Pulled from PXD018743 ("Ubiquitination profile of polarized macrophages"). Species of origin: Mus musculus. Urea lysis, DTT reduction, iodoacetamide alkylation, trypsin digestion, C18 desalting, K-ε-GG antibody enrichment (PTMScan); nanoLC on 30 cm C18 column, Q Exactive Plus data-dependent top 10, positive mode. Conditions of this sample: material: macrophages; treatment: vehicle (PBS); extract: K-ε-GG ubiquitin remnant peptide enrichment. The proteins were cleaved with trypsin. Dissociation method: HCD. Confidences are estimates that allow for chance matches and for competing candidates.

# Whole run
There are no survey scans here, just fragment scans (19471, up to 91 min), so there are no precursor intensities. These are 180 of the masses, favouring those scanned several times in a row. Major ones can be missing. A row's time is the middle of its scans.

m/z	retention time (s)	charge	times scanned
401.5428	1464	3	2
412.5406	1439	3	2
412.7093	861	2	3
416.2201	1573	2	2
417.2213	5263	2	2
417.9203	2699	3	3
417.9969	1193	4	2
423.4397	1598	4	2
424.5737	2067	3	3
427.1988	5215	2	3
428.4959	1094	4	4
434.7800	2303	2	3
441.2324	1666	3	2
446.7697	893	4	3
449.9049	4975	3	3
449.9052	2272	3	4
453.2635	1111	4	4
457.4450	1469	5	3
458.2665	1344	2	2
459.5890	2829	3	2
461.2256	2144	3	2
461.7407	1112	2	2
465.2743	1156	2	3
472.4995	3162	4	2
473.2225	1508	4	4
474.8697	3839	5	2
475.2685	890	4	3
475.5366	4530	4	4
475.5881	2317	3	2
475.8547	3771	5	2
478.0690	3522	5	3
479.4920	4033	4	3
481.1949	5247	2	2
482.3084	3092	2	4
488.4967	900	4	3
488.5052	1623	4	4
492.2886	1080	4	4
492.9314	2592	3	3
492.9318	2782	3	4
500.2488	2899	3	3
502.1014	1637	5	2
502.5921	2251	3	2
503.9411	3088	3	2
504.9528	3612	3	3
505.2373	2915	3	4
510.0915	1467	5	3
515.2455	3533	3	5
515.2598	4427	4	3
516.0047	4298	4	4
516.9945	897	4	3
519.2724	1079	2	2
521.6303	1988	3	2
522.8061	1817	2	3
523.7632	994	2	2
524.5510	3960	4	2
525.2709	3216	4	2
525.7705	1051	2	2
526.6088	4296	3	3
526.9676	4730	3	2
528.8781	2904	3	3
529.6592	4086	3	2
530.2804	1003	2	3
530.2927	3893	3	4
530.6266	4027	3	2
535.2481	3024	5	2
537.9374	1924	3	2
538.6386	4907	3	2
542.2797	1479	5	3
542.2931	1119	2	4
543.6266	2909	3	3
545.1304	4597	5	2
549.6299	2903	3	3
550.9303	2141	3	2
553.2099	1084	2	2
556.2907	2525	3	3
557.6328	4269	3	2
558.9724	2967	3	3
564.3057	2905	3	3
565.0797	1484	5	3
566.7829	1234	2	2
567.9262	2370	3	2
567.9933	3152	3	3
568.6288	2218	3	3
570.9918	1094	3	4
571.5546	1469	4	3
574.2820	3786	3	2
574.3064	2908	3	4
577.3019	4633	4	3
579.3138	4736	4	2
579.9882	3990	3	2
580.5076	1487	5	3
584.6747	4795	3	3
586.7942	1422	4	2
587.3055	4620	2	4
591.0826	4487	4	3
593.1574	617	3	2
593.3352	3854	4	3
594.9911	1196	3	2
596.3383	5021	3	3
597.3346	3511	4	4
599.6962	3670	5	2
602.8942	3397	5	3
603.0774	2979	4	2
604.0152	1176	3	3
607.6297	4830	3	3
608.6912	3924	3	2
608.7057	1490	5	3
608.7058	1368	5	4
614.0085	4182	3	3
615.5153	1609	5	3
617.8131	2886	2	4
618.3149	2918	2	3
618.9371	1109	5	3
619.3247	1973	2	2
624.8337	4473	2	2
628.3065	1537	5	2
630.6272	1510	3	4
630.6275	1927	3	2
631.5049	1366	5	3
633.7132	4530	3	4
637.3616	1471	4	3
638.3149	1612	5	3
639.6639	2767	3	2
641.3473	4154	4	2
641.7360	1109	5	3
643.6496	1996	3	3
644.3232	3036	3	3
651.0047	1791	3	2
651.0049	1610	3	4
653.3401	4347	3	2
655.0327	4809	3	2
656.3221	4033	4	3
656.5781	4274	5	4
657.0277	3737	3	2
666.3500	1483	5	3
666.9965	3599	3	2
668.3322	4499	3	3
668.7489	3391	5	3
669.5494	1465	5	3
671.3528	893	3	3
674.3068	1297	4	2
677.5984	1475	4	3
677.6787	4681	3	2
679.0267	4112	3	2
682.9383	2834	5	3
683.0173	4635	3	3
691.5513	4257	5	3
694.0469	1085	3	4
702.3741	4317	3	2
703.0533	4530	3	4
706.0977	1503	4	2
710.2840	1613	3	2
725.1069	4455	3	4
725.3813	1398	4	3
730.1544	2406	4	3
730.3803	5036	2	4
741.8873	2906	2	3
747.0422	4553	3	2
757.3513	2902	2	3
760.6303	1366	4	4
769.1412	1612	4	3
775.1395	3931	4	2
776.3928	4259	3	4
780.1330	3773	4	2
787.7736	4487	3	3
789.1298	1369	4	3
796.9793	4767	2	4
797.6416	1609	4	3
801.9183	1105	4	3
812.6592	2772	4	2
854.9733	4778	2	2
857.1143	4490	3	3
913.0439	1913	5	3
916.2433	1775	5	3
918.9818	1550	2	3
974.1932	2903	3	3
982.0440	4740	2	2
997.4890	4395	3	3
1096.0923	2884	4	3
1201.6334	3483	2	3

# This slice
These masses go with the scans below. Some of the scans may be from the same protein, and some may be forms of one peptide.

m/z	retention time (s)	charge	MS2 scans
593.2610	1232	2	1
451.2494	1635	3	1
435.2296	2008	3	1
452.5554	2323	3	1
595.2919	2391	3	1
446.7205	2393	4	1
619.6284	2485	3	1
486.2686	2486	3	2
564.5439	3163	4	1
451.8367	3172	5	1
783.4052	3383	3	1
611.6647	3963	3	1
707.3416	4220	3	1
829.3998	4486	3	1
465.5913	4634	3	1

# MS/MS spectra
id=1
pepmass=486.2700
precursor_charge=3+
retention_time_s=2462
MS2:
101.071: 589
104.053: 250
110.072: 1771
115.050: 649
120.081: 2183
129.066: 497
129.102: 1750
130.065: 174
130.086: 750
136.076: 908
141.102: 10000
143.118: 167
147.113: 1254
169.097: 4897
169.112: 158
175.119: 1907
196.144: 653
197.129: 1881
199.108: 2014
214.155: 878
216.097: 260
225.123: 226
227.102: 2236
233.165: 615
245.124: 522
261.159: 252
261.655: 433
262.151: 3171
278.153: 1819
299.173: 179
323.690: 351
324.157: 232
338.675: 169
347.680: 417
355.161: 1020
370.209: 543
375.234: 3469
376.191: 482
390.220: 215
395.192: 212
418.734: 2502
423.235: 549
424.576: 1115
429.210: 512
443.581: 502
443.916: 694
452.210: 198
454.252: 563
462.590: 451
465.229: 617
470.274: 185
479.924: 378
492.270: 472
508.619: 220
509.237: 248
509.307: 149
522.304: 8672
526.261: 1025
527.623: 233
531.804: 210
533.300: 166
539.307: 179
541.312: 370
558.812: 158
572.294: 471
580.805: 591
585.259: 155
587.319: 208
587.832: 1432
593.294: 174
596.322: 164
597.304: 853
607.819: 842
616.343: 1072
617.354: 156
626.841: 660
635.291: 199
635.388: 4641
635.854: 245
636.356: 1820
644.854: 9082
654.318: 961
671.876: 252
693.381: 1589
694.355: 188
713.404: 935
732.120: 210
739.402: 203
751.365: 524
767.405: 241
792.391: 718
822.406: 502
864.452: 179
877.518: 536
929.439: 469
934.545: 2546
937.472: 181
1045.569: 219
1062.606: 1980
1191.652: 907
Proposed peptide: APPEQGK[GG]IFISR
Confidence: 0.99
Runners-up: none close
Ion assignments:
imm. Q: 101.071
imm. F: 120.081
a2: 141.102
b2: 169.097
y1: 175.119
internal PE-CO: 199.108
internal PE: 227.102
internal IF-CO: 233.165
y2-NH3: 245.124
internal IF: 261.159
y4++: 261.655
y2: 262.151
internal PPE: 324.157
internal PEQ: 355.161
y3: 375.234
b4: 395.192
internal PPEQ: 452.210
y11+++: 462.590
internal PPEQG: 509.237
y4: 522.304
y8++: 531.804
internal QGK[GG]I: 541.312
y9-H2O++: 587.319
y9++: 596.322
y5: 635.388
y10-H2O++: 635.854
y10++: 644.854
internal PEQGK[GG]: 654.318
y11++: 693.381
internal PEQGK[GG]I: 767.405
b7: 822.406
y6: 877.518
y7: 934.545
y8-NH3: 1045.569
y8: 1062.606
y9: 1191.652

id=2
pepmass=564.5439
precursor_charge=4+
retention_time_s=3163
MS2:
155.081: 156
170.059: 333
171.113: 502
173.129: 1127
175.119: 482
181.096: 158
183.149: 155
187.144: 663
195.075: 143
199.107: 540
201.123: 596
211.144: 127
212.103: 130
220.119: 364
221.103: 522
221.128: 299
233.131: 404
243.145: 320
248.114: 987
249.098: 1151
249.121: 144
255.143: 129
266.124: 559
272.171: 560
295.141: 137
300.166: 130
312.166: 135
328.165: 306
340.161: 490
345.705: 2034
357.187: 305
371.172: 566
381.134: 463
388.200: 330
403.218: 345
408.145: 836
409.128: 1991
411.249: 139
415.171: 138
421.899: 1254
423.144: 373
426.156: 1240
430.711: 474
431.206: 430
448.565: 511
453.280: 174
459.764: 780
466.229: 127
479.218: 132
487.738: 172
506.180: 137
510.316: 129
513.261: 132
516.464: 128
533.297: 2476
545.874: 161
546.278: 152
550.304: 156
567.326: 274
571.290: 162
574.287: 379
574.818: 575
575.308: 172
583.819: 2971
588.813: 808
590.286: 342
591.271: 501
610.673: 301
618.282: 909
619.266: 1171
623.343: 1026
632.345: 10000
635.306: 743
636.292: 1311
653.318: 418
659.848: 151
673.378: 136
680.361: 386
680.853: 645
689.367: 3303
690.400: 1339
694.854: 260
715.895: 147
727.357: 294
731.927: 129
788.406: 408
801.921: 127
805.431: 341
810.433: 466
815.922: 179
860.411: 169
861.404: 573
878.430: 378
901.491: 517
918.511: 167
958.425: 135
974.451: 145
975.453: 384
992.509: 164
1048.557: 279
Proposed peptide: QHC[Carbamidomethyl]PLK[GG]NPTFLDYVRPR
Confidence: 0.99
Runners-up: none close
Ion assignments:
internal PT-CO: 171.113
y1: 175.119
internal PT-H2O: 181.096
internal PL-CO: 183.149
internal PT: 199.107
internal PL: 211.144
internal NP: 212.103
internal TF-CO: 221.128
b2-H2O: 248.114
b2-NH3: 249.098
internal TF: 249.121
y2-NH3: 255.143
b2: 266.124
y2: 272.171
y5++: 345.705
internal K[GG]N: 357.187
internal C[Carbamidomethyl]PL: 371.172
y6++: 403.218
b3-H2O: 408.145
b3-NH3: 409.128
y3-NH3: 411.249
y10+++: 421.899
b3: 426.156
b6-H2O++: 430.711
b6-NH3++: 431.206
internal PLK[GG]: 453.280
y7++: 459.764
b7-H2O++: 487.738
b4-NH3: 506.180
y4-NH3: 510.316
y8++: 533.297
internal PLK[GG]N: 567.326
internal PTFLD: 574.287
y9-H2O++: 574.818
y9-NH3++: 575.308
y9++: 583.819
y14+++: 610.673
b5-H2O: 618.282
b5-NH3: 619.266
y10-H2O++: 623.343
y10++: 632.345
b5: 636.292
y5-NH3: 673.378
y11-H2O++: 680.361
y11-NH3++: 680.853
y11++: 689.367
y5: 690.400
y6-NH3: 788.406
y12-NH3++: 801.921
y6: 805.431
y12++: 810.433
b6-H2O: 860.411
b6-NH3: 861.404
b6: 878.430
y7-NH3: 901.491
y7: 918.511
b7-NH3: 975.453
y8-NH3: 1048.557

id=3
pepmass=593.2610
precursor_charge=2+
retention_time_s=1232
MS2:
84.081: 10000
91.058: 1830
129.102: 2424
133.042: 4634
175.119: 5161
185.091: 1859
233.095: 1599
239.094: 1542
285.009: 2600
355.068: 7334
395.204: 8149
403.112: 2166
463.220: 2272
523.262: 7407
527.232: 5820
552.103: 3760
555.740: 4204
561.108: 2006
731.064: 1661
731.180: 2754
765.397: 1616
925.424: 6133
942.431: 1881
Proposed peptide: EMC[Carbamidomethyl]K[GG]QGYR
Confidence: 0.99
Runners-up: none close
Ion assignments:
imm. C(cam): 133.042
y1: 175.119
a2: 233.095
y3: 395.204
b3-H2O: 403.112
y6++: 463.220
y4: 523.262
y5: 765.397
y6: 925.424

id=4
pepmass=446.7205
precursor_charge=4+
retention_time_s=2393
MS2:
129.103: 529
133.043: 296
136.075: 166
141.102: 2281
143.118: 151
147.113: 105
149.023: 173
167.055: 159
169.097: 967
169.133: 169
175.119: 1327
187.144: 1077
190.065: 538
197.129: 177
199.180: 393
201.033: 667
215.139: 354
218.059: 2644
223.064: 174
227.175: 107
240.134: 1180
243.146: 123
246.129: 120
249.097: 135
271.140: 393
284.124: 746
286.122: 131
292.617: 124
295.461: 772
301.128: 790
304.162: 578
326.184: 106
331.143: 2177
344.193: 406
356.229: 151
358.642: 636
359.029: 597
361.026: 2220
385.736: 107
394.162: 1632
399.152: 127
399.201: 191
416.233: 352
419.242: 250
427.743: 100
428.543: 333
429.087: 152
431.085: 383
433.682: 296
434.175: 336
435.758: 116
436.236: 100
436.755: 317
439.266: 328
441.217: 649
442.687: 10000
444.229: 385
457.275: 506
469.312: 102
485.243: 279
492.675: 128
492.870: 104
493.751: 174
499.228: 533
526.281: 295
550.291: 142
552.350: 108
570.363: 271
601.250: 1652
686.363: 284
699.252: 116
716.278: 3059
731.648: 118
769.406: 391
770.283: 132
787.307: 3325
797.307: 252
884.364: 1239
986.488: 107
Proposed peptide: GC[Carbamidomethyl]LLK[GG]TLPADC[Carbamidomethyl]HER
Confidence: 0.99
Runners-up: none close
Ion assignments:
imm. C(cam): 133.043
internal PA-CO: 141.102
internal PA: 169.097
y1: 175.119
internal TL-CO: 187.144
a2: 190.065
internal TL-H2O: 197.129
internal LL-CO: 199.180
internal TL: 215.139
b2: 218.059
internal LL: 227.175
internal PAD: 284.124
y4-NH3++: 292.617
y7+++: 295.461
y4++: 301.128
y2: 304.162
internal K[GG]T-H2O: 326.184
b3: 331.143
internal K[GG]T: 344.193
internal LK[GG]: 356.229
y5++: 358.642
y6++: 394.162
a4: 416.233
y7-H2O++: 433.682
y7-NH3++: 434.175
internal LK[GG]T-H2O: 439.266
y3: 441.217
y7++: 442.687
b4: 444.229
internal LK[GG]T: 457.275
internal LLK[GG]: 469.312
y11+++: 485.243
y8++: 499.228
b9-NH3++: 526.281
internal LLK[GG]T: 570.363
y4: 601.250
b5: 686.363
y5-NH3: 699.252
y5: 716.278
b6-H2O: 769.406
y6-NH3: 770.283
y6: 787.307
y7: 884.364

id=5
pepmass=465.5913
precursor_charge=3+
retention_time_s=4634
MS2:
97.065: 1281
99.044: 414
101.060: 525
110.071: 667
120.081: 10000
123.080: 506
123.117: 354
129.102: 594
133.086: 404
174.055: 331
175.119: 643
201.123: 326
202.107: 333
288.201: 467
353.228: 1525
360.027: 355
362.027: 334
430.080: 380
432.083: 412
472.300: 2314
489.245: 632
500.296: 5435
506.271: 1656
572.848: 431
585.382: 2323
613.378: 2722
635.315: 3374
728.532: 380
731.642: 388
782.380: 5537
Proposed peptide: RPVFIFEW[Dioxidation]LR
Confidence: 0.90
Runners-up: none close
Ion assignments:
imm. F: 120.081
y1: 175.119
y2: 288.201
b3: 353.228
a4: 472.300
y3-NH3: 489.245
b4: 500.296
y3: 506.271
a5: 585.382
b5: 613.378
y4: 635.315
y5: 782.380

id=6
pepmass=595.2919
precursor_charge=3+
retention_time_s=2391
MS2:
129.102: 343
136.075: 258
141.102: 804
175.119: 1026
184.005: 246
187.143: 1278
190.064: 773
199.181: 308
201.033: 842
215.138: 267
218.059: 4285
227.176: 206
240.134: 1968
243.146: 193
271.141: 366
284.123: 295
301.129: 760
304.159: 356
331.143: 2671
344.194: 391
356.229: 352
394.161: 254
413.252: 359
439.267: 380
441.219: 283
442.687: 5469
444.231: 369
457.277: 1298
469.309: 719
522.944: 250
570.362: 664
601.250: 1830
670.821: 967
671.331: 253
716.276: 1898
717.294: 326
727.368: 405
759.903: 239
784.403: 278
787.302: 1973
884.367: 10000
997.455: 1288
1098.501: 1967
Same neutral mass as scan 4, in a different charge state and at about the same time. Shared peaks include that scan's y2, y3, y4, y4++, y5, y6++, y7 and y7++.
Proposed peptide: GC[Carbamidomethyl]LLK[GG]TLPADC[Carbamidomethyl]HER
Confidence: 0.99
Runners-up: none close
Ion assignments:
y1: 175.119
internal TL-CO: 187.143
a2: 190.064
internal LL-CO: 199.181
internal TL: 215.138
b2: 218.059
internal LL: 227.176
internal PAD: 284.123
y4++: 301.129
y2: 304.159
b3: 331.143
internal K[GG]T: 344.194
internal LK[GG]: 356.229
y6++: 394.161
internal LK[GG]T-H2O: 439.267
y3: 441.219
y7++: 442.687
b4: 444.231
internal LK[GG]T: 457.277
y12+++: 522.944
internal LLK[GG]T: 570.362
y4: 601.250
y10++: 670.821
y5: 716.276
y11++: 727.368
y7: 884.367
y8: 997.455
y9: 1098.501

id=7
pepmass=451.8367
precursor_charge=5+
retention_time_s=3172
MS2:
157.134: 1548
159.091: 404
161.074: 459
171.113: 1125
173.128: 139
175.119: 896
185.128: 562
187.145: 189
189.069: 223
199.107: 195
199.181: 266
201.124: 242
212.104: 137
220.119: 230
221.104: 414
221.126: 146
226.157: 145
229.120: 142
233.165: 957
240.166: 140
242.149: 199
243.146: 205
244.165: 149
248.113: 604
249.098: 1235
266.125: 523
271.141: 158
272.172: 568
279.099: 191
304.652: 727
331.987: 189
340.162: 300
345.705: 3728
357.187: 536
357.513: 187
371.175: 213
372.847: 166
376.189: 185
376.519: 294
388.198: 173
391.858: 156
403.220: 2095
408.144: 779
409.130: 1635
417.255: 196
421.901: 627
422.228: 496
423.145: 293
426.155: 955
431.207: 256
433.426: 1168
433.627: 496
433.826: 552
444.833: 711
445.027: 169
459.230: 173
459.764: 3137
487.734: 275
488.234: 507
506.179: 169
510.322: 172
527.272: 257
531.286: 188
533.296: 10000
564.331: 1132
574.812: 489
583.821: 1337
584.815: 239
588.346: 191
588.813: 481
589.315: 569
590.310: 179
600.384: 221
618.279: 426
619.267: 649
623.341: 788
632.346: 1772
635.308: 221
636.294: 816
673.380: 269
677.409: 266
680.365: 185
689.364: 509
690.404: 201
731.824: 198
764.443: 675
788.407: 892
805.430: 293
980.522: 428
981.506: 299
The same neutral mass as scan 2, at another charge and at about the same time. Recurring here: scan 2's y6, y6++, y7++, y8++, y9++, y10++, y10+++ and y11++.
Proposed peptide: QHC[Carbamidomethyl]PLK[GG]NPTFLDYVRPR
Confidence: 0.99
Runners-up: none close
Ion assignments:
internal PT-CO: 171.113
y1: 175.119
internal PT: 199.107
internal LD-CO: 201.124
internal NP: 212.104
internal LD: 229.120
b2-H2O: 248.113
b2-NH3: 249.098
b2: 266.125
y2: 272.172
internal DY: 279.099
y5++: 345.705
internal K[GG]N: 357.187
internal C[Carbamidomethyl]PL: 371.175
internal FLD: 376.189
y6++: 403.220
b3-H2O: 408.144
b3-NH3: 409.130
y10+++: 421.901
b3: 426.155
b6-NH3++: 431.207
y7++: 459.764
b7-H2O++: 487.734
b4-NH3: 506.179
y8++: 533.296
y9-H2O++: 574.812
y9++: 583.821
b5-H2O: 618.279
b5-NH3: 619.267
y10-H2O++: 623.341
y10++: 632.346
b5: 636.294
y5-NH3: 673.380
y11-H2O++: 680.365
y11++: 689.364
y5: 690.404
y6-NH3: 788.407
y6: 805.430

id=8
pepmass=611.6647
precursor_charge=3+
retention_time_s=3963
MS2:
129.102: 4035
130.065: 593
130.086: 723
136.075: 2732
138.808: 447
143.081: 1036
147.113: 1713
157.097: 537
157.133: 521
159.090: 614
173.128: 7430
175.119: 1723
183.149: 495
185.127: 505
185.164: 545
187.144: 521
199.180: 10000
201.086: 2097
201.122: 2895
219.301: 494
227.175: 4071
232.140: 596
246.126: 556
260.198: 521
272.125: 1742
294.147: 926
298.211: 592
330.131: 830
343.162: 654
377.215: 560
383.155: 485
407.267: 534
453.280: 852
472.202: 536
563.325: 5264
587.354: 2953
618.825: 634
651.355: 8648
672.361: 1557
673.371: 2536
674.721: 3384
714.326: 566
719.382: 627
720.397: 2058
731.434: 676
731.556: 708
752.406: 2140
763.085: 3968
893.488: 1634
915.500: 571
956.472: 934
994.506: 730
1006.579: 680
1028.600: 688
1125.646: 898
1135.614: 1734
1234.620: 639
Proposed peptide: LLAAEAEELK[GG]PLFM[Oxidation]K
Confidence: 0.99
Runners-up: none close
Ion assignments:
y1-H2O: 129.102
y1-NH3: 130.086
y1: 147.113
a2: 199.180
b2: 227.175
internal AAE: 272.125
y2: 294.147
b3: 298.211
internal EAE: 330.131
internal AAEA: 343.162
y3-CH4SO: 377.215
internal LK[GG]P: 453.280
y5-CH4SO: 587.354
y5: 651.355
y6: 893.488
y7: 1006.579
y8: 1135.614

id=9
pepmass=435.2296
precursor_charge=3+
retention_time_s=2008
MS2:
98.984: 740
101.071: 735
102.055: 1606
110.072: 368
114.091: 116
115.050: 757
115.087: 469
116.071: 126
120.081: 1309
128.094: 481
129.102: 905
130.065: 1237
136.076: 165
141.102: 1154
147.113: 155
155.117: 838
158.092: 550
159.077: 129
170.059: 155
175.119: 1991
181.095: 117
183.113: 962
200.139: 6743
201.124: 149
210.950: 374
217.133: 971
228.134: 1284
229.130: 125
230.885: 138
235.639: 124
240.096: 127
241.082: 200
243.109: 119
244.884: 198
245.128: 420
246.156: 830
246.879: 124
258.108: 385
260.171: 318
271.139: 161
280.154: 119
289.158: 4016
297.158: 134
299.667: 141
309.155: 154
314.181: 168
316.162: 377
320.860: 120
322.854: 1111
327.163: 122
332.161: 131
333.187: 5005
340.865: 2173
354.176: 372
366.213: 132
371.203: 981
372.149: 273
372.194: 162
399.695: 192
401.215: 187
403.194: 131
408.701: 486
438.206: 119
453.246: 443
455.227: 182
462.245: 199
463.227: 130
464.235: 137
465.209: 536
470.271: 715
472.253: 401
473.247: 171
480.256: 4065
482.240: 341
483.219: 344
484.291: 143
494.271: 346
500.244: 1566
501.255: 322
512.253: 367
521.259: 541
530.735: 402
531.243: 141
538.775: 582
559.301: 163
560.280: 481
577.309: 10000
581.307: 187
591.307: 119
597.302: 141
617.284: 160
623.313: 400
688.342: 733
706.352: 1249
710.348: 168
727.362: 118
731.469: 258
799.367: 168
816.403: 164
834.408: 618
Proposed peptide: NIK[GG]QEPFSAR
Confidence: 0.99
Runners-up: none close
Ion assignments:
imm. Q: 101.071
imm. E: 102.055
imm. F: 120.081
y1-NH3: 158.092
internal SA: 159.077
y1: 175.119
a2: 200.139
internal PF-CO: 217.133
b2: 228.134
y2-NH3: 229.130
b3++: 235.639
internal QE-H2O: 240.096
internal PF: 245.128
y2: 246.156
internal QE: 258.108
y5-H2O++: 280.154
y5++: 289.158
b4++: 299.667
y3-NH3: 316.162
internal PFS: 332.161
y3: 333.187
internal K[GG]Q: 371.203
internal PFSA: 403.194
y7-H2O++: 408.701
b3-NH3: 453.246
y4-H2O: 462.245
y4-NH3: 463.227
b3: 470.271
y4: 480.256
internal K[GG]QE: 500.244
y8++: 538.775
y5-H2O: 559.301
y5-NH3: 560.280
y5: 577.309
b4-NH3: 581.307
internal K[GG]QEP: 597.302
y6-H2O: 688.342
y6: 706.352
b5-NH3: 710.348
y7-H2O: 816.403
y7: 834.408

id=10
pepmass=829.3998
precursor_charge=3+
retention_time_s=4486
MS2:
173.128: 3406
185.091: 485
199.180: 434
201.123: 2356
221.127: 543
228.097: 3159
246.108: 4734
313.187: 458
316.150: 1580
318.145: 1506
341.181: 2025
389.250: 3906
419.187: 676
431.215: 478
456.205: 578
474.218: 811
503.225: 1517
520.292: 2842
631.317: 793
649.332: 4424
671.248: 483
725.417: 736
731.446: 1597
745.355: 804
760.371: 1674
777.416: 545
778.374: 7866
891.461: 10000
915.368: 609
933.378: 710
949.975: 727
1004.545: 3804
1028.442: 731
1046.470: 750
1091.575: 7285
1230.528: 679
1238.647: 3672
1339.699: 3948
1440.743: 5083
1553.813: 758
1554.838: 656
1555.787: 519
Proposed peptide: SASLDNGGC[Carbamidomethyl]ALTTFSILEEMK[GG]K
Confidence: 0.99
Runners-up: none close
Ion assignments:
internal SL-CO: 173.128
internal SL: 201.123
b3-H2O: 228.097
b3: 246.108
internal SLD: 316.150
b4-H2O: 341.181
y2: 389.250
b5-H2O: 456.205
b5: 474.218
internal EMK[GG]: 503.225
y3: 520.292
y4-H2O: 631.317
y4: 649.332
y5-H2O: 760.371
y12++: 777.416
y5: 778.374
y6: 891.461
b10-H2O: 915.368
b10: 933.378
y16++: 949.975
y7: 1004.545
b11-H2O: 1028.442
b11: 1046.470
y8: 1091.575
b13-H2O: 1230.528
y9: 1238.647
y10: 1339.699
y11: 1440.743
y12: 1553.813

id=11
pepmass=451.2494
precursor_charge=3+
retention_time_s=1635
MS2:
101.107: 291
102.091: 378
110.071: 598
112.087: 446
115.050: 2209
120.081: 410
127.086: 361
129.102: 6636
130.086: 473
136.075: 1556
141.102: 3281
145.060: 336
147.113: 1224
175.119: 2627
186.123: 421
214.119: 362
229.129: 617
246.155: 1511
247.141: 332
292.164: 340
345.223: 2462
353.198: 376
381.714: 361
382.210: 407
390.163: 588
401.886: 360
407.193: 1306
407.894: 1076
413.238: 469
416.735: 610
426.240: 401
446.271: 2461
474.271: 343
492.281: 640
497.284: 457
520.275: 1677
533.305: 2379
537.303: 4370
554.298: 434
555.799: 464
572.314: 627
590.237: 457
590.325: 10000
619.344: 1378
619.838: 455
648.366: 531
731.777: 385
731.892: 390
Proposed peptide: KYDLK[GG]GSTVAR
Confidence: 0.99
Runners-up: none close
Ion assignments:
a1: 101.107
imm. R-NH3: 112.087
imm. Y: 136.075
internal GS: 145.060
y1: 175.119
y2-NH3: 229.129
y2: 246.155
b2: 292.164
y3: 345.223
b5++: 381.714
b3-NH3: 390.163
b3: 407.193
y7++: 416.735
y4: 446.271
a4: 492.281
b4: 520.275
y5: 533.305
y6-H2O: 572.314
y6: 590.325

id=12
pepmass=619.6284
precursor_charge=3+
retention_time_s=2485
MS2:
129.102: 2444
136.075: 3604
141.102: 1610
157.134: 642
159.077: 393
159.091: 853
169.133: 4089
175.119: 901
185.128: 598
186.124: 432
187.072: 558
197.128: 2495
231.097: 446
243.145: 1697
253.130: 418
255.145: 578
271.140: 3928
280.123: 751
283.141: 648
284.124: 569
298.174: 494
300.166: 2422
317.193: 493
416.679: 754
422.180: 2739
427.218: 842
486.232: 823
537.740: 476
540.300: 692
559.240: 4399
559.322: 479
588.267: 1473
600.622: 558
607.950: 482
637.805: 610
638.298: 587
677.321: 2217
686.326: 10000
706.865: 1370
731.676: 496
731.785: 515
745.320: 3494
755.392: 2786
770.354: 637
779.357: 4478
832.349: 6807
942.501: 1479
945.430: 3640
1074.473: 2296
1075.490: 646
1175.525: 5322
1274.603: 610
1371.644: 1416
Proposed peptide: GK[GG]GEPVTELSWHSC[Carbamidomethyl]R
Confidence: 0.99
Runners-up: none close
Ion assignments:
internal GE-CO: 159.077
imm. W: 159.091
internal PV-CO: 169.133
y1: 175.119
internal GE: 187.072
internal PV: 197.128
internal TE: 231.097
y4++: 280.123
b2-NH3: 283.141
internal GEP: 284.124
internal PVT: 298.174
b2: 300.166
y6++: 416.679
y3: 422.180
internal EPVT: 427.218
b4: 486.232
y8++: 537.740
internal PVTEL: 540.300
y4: 559.240
y9++: 588.267
y14+++: 600.622
y10++: 637.805
y11-H2O++: 677.321
y11++: 686.326
y5: 745.320
y13-H2O++: 770.354
y13++: 779.357
y6: 832.349
y7: 945.430
y8: 1074.473
y9: 1175.525
y10: 1274.603
y11: 1371.644

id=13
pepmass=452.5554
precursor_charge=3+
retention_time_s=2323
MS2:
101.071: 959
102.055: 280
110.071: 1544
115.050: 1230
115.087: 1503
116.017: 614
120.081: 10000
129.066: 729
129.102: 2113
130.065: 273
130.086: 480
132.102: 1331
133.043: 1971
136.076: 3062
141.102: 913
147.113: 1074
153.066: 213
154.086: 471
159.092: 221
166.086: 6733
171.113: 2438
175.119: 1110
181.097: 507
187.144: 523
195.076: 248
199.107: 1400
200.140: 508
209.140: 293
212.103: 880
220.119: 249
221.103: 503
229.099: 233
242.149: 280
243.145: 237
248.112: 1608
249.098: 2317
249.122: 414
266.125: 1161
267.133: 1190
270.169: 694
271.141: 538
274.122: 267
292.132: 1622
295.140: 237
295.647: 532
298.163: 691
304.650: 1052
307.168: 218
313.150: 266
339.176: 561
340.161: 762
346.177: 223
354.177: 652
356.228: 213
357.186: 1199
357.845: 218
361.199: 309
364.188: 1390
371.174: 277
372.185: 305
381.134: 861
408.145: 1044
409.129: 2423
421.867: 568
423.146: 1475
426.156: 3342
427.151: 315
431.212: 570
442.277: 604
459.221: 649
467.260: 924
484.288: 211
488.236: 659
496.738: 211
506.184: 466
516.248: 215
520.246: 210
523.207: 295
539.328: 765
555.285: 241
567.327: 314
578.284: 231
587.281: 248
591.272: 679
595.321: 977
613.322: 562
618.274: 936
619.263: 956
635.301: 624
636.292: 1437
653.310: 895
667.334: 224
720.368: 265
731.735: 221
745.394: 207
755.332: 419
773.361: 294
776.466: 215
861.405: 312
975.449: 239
Compared with scan 2, this peptide measures about 899.50 Da lighter. Shared peaks include that scan's b2, b3 and b5.
Proposed peptide: QHC[Carbamidomethyl]PLK[GG]NPTF
Confidence: 0.99
Runners-up: none close
Ion assignments:
a1: 101.071
imm. H: 110.071
imm. F: 120.081
imm. C(cam): 133.043
y1: 166.086
internal PT-CO: 171.113
internal PT-H2O: 181.097
internal PT: 199.107
internal NP: 212.103
b2-H2O: 248.112
b2-NH3: 249.098
y2-H2O: 249.122
b2: 266.125
y2: 267.133
internal NPT-H2O: 295.140
internal NPT: 313.150
y3-H2O: 346.177
internal LK[GG]: 356.228
internal K[GG]N: 357.186
y3: 364.188
internal C[Carbamidomethyl]PL: 371.174
b3-H2O: 408.145
b3-NH3: 409.129
b3: 426.156
b7++: 496.738
b4-NH3: 506.184
b4: 523.207
internal K[GG]NPT: 555.285
internal PLK[GG]N: 567.327
b9-NH3++: 587.281
b5-NH3: 619.263
b5: 636.292
y5: 720.368
b6-NH3: 861.405
b7-NH3: 975.449

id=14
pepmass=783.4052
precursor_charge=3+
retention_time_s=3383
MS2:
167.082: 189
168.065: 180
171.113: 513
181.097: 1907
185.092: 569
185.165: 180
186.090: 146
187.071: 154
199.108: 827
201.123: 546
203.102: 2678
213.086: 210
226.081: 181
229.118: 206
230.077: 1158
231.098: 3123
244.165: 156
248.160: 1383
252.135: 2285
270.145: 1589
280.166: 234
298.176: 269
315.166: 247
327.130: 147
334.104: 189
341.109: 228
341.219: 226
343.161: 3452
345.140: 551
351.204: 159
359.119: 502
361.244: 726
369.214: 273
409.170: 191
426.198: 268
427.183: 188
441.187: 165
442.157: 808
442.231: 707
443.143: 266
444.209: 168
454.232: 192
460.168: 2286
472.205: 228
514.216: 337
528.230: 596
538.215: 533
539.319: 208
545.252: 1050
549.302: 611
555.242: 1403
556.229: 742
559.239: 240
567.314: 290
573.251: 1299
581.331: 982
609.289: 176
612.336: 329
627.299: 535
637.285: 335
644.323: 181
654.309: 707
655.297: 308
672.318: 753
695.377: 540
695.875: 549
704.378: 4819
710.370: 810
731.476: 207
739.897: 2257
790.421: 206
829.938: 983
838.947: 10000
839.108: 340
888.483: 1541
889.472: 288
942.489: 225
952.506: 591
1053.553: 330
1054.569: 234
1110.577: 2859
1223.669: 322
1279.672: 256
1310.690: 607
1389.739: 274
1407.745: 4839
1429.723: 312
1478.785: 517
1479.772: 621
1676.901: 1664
Proposed peptide: TENDLVPTAPSLGTK[GG]EGYLTK
Confidence: 0.99
Runners-up: none close
Ion assignments:
internal PS-H2O: 167.082
internal LG: 171.113
internal PT-H2O: 181.097
internal PS: 185.092
internal EG: 187.071
internal PT: 199.108
internal SL: 201.123
a2: 203.102
b2-H2O: 213.086
internal DL: 229.118
internal ND: 230.077
b2: 231.098
y2: 248.160
internal PTA-H2O: 252.135
internal PTA: 270.145
internal VPT-H2O: 280.166
internal VPT: 298.176
b3-H2O: 327.130
internal END-H2O: 341.109
internal NDL: 343.161
b3: 345.140
internal END: 359.119
y3: 361.244
internal VPTA: 369.214
b4-H2O: 442.157
internal NDLV: 442.231
b4-NH3: 443.143
internal PTAPS: 454.232
b4: 460.168
internal ENDL: 472.205
b5-H2O: 555.242
b5-NH3: 556.229
internal PTAPSL: 567.314
b5: 573.251
y5: 581.331
y10++: 612.336
a6: 644.323
b6-H2O: 654.309
b6-NH3: 655.297
b6: 672.318
y12-H2O++: 695.377
y12-NH3++: 695.875
y12++: 704.378
y6: 710.370
y13++: 739.897
y14++: 790.421
y15-H2O++: 829.938
y15++: 838.947
y16++: 888.483
y7: 952.506
y8: 1053.553
y9: 1110.577
y10: 1223.669
y11: 1310.690
y12-H2O: 1389.739
y12: 1407.745
y13: 1478.785
y15: 1676.901

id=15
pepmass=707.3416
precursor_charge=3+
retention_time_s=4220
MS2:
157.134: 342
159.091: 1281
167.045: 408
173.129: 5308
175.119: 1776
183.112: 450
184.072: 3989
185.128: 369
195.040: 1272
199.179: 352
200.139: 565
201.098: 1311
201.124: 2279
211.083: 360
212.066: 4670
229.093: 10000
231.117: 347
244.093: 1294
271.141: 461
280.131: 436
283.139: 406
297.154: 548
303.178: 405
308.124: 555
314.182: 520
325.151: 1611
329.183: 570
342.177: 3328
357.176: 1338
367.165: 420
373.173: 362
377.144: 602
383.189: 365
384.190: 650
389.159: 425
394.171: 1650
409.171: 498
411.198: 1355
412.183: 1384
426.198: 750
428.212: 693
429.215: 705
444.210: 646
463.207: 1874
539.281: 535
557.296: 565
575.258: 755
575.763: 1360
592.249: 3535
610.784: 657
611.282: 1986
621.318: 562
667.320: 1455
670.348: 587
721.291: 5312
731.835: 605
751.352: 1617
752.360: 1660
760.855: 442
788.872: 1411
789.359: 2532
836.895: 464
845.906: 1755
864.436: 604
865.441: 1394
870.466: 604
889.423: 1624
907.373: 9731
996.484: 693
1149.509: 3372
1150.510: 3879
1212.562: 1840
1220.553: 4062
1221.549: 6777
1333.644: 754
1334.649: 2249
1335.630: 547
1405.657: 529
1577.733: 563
Proposed peptide: NNLSLGDALAK[GG]WEEC[Carbamidomethyl]QR with an M+2 precursor
Confidence: 0.99
Runners-up: none close
Ion assignments:
internal AL-CO: 157.134
imm. W: 159.091
internal LS-CO: 173.129
y1: 175.119
internal LS-H2O: 183.112
internal AL: 185.128
a2: 201.098
internal LS: 201.124
b2-H2O: 211.083
b2-NH3: 212.066
b2: 229.093
internal GDA: 244.093
y2: 303.178
a3: 314.182
b3-NH3: 325.151
b3: 342.177
internal LGDA: 357.176
internal SLGD: 373.173
b4-H2O: 411.198
b4-NH3: 412.183
b4: 429.215
y3: 463.207
y7++: 575.258
y7++ iso1: 575.763
y4: 592.249
y8++: 610.784
y8++ iso1: 611.282
y9++: 667.320
y5: 721.291
y11-H2O++: 751.352
y13-NH3++: 836.895
y6: 907.373
y7: 1149.509
y7 iso1: 1150.510
y8: 1220.553
y8 iso1: 1221.549
y9: 1333.644
y9 iso1: 1334.649

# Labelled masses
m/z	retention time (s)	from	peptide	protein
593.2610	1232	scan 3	EMC[Carbamidomethyl]K[GG]QGYR	Pnpla2
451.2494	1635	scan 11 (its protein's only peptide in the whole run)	KYDLK[GG]GSTVAR	Pip4k2a (or a close relative) (rests on one peptide)
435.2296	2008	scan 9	NIK[GG]QEPFSAR	Soat1
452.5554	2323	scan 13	QHC[Carbamidomethyl]PLK[GG]NPTF	Soat1
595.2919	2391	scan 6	GC[Carbamidomethyl]LLK[GG]TLPADC[Carbamidomethyl]HER	Pnpla2
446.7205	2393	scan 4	GC[Carbamidomethyl]LLK[GG]TLPADC[Carbamidomethyl]HER	Pnpla2
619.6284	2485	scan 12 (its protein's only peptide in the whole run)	GK[GG]GEPVTELSWHSC[Carbamidomethyl]R	Supt7l (rests on one peptide)
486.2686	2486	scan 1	APPEQGK[GG]IFISR	Soat1
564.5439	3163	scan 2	QHC[Carbamidomethyl]PLK[GG]NPTFLDYVRPR	Soat1
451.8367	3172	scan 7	QHC[Carbamidomethyl]PLK[GG]NPTFLDYVRPR	Soat1
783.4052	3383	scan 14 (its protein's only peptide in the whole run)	TENDLVPTAPSLGTK[GG]EGYLTK	Dapp1 (rests on one peptide)
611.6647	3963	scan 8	LLAAEAEELK[GG]PLFM[Oxidation]K	Soat1
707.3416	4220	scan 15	NNLSLGDALAK[GG]WEEC[Carbamidomethyl]QR with an M+2 precursor	Pnpla2
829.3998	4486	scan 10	SASLDNGGC[Carbamidomethyl]ALTTFSILEEMK[GG]K	Soat1
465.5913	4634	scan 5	RPVFIFEW[Dioxidation]LR	Heatr5b

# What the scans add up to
- Scans 1, 2, 7, 8, 9, 10 and 13: 6 peptides of Sterol O-acyltransferase 1 (Soat1, Q61263). These scans cover residues 43-57, 74-95, 104-115, 341-350 and 516-532 of its 540 residues.
- Scans 3, 4, 6 and 15: 3 peptides of Patatin-like phospholipase domain-containing protein 2 (Pnpla2, Q8BJ56). These scans cover residues 96-109, 236-243 and 427-443 of its 486 residues.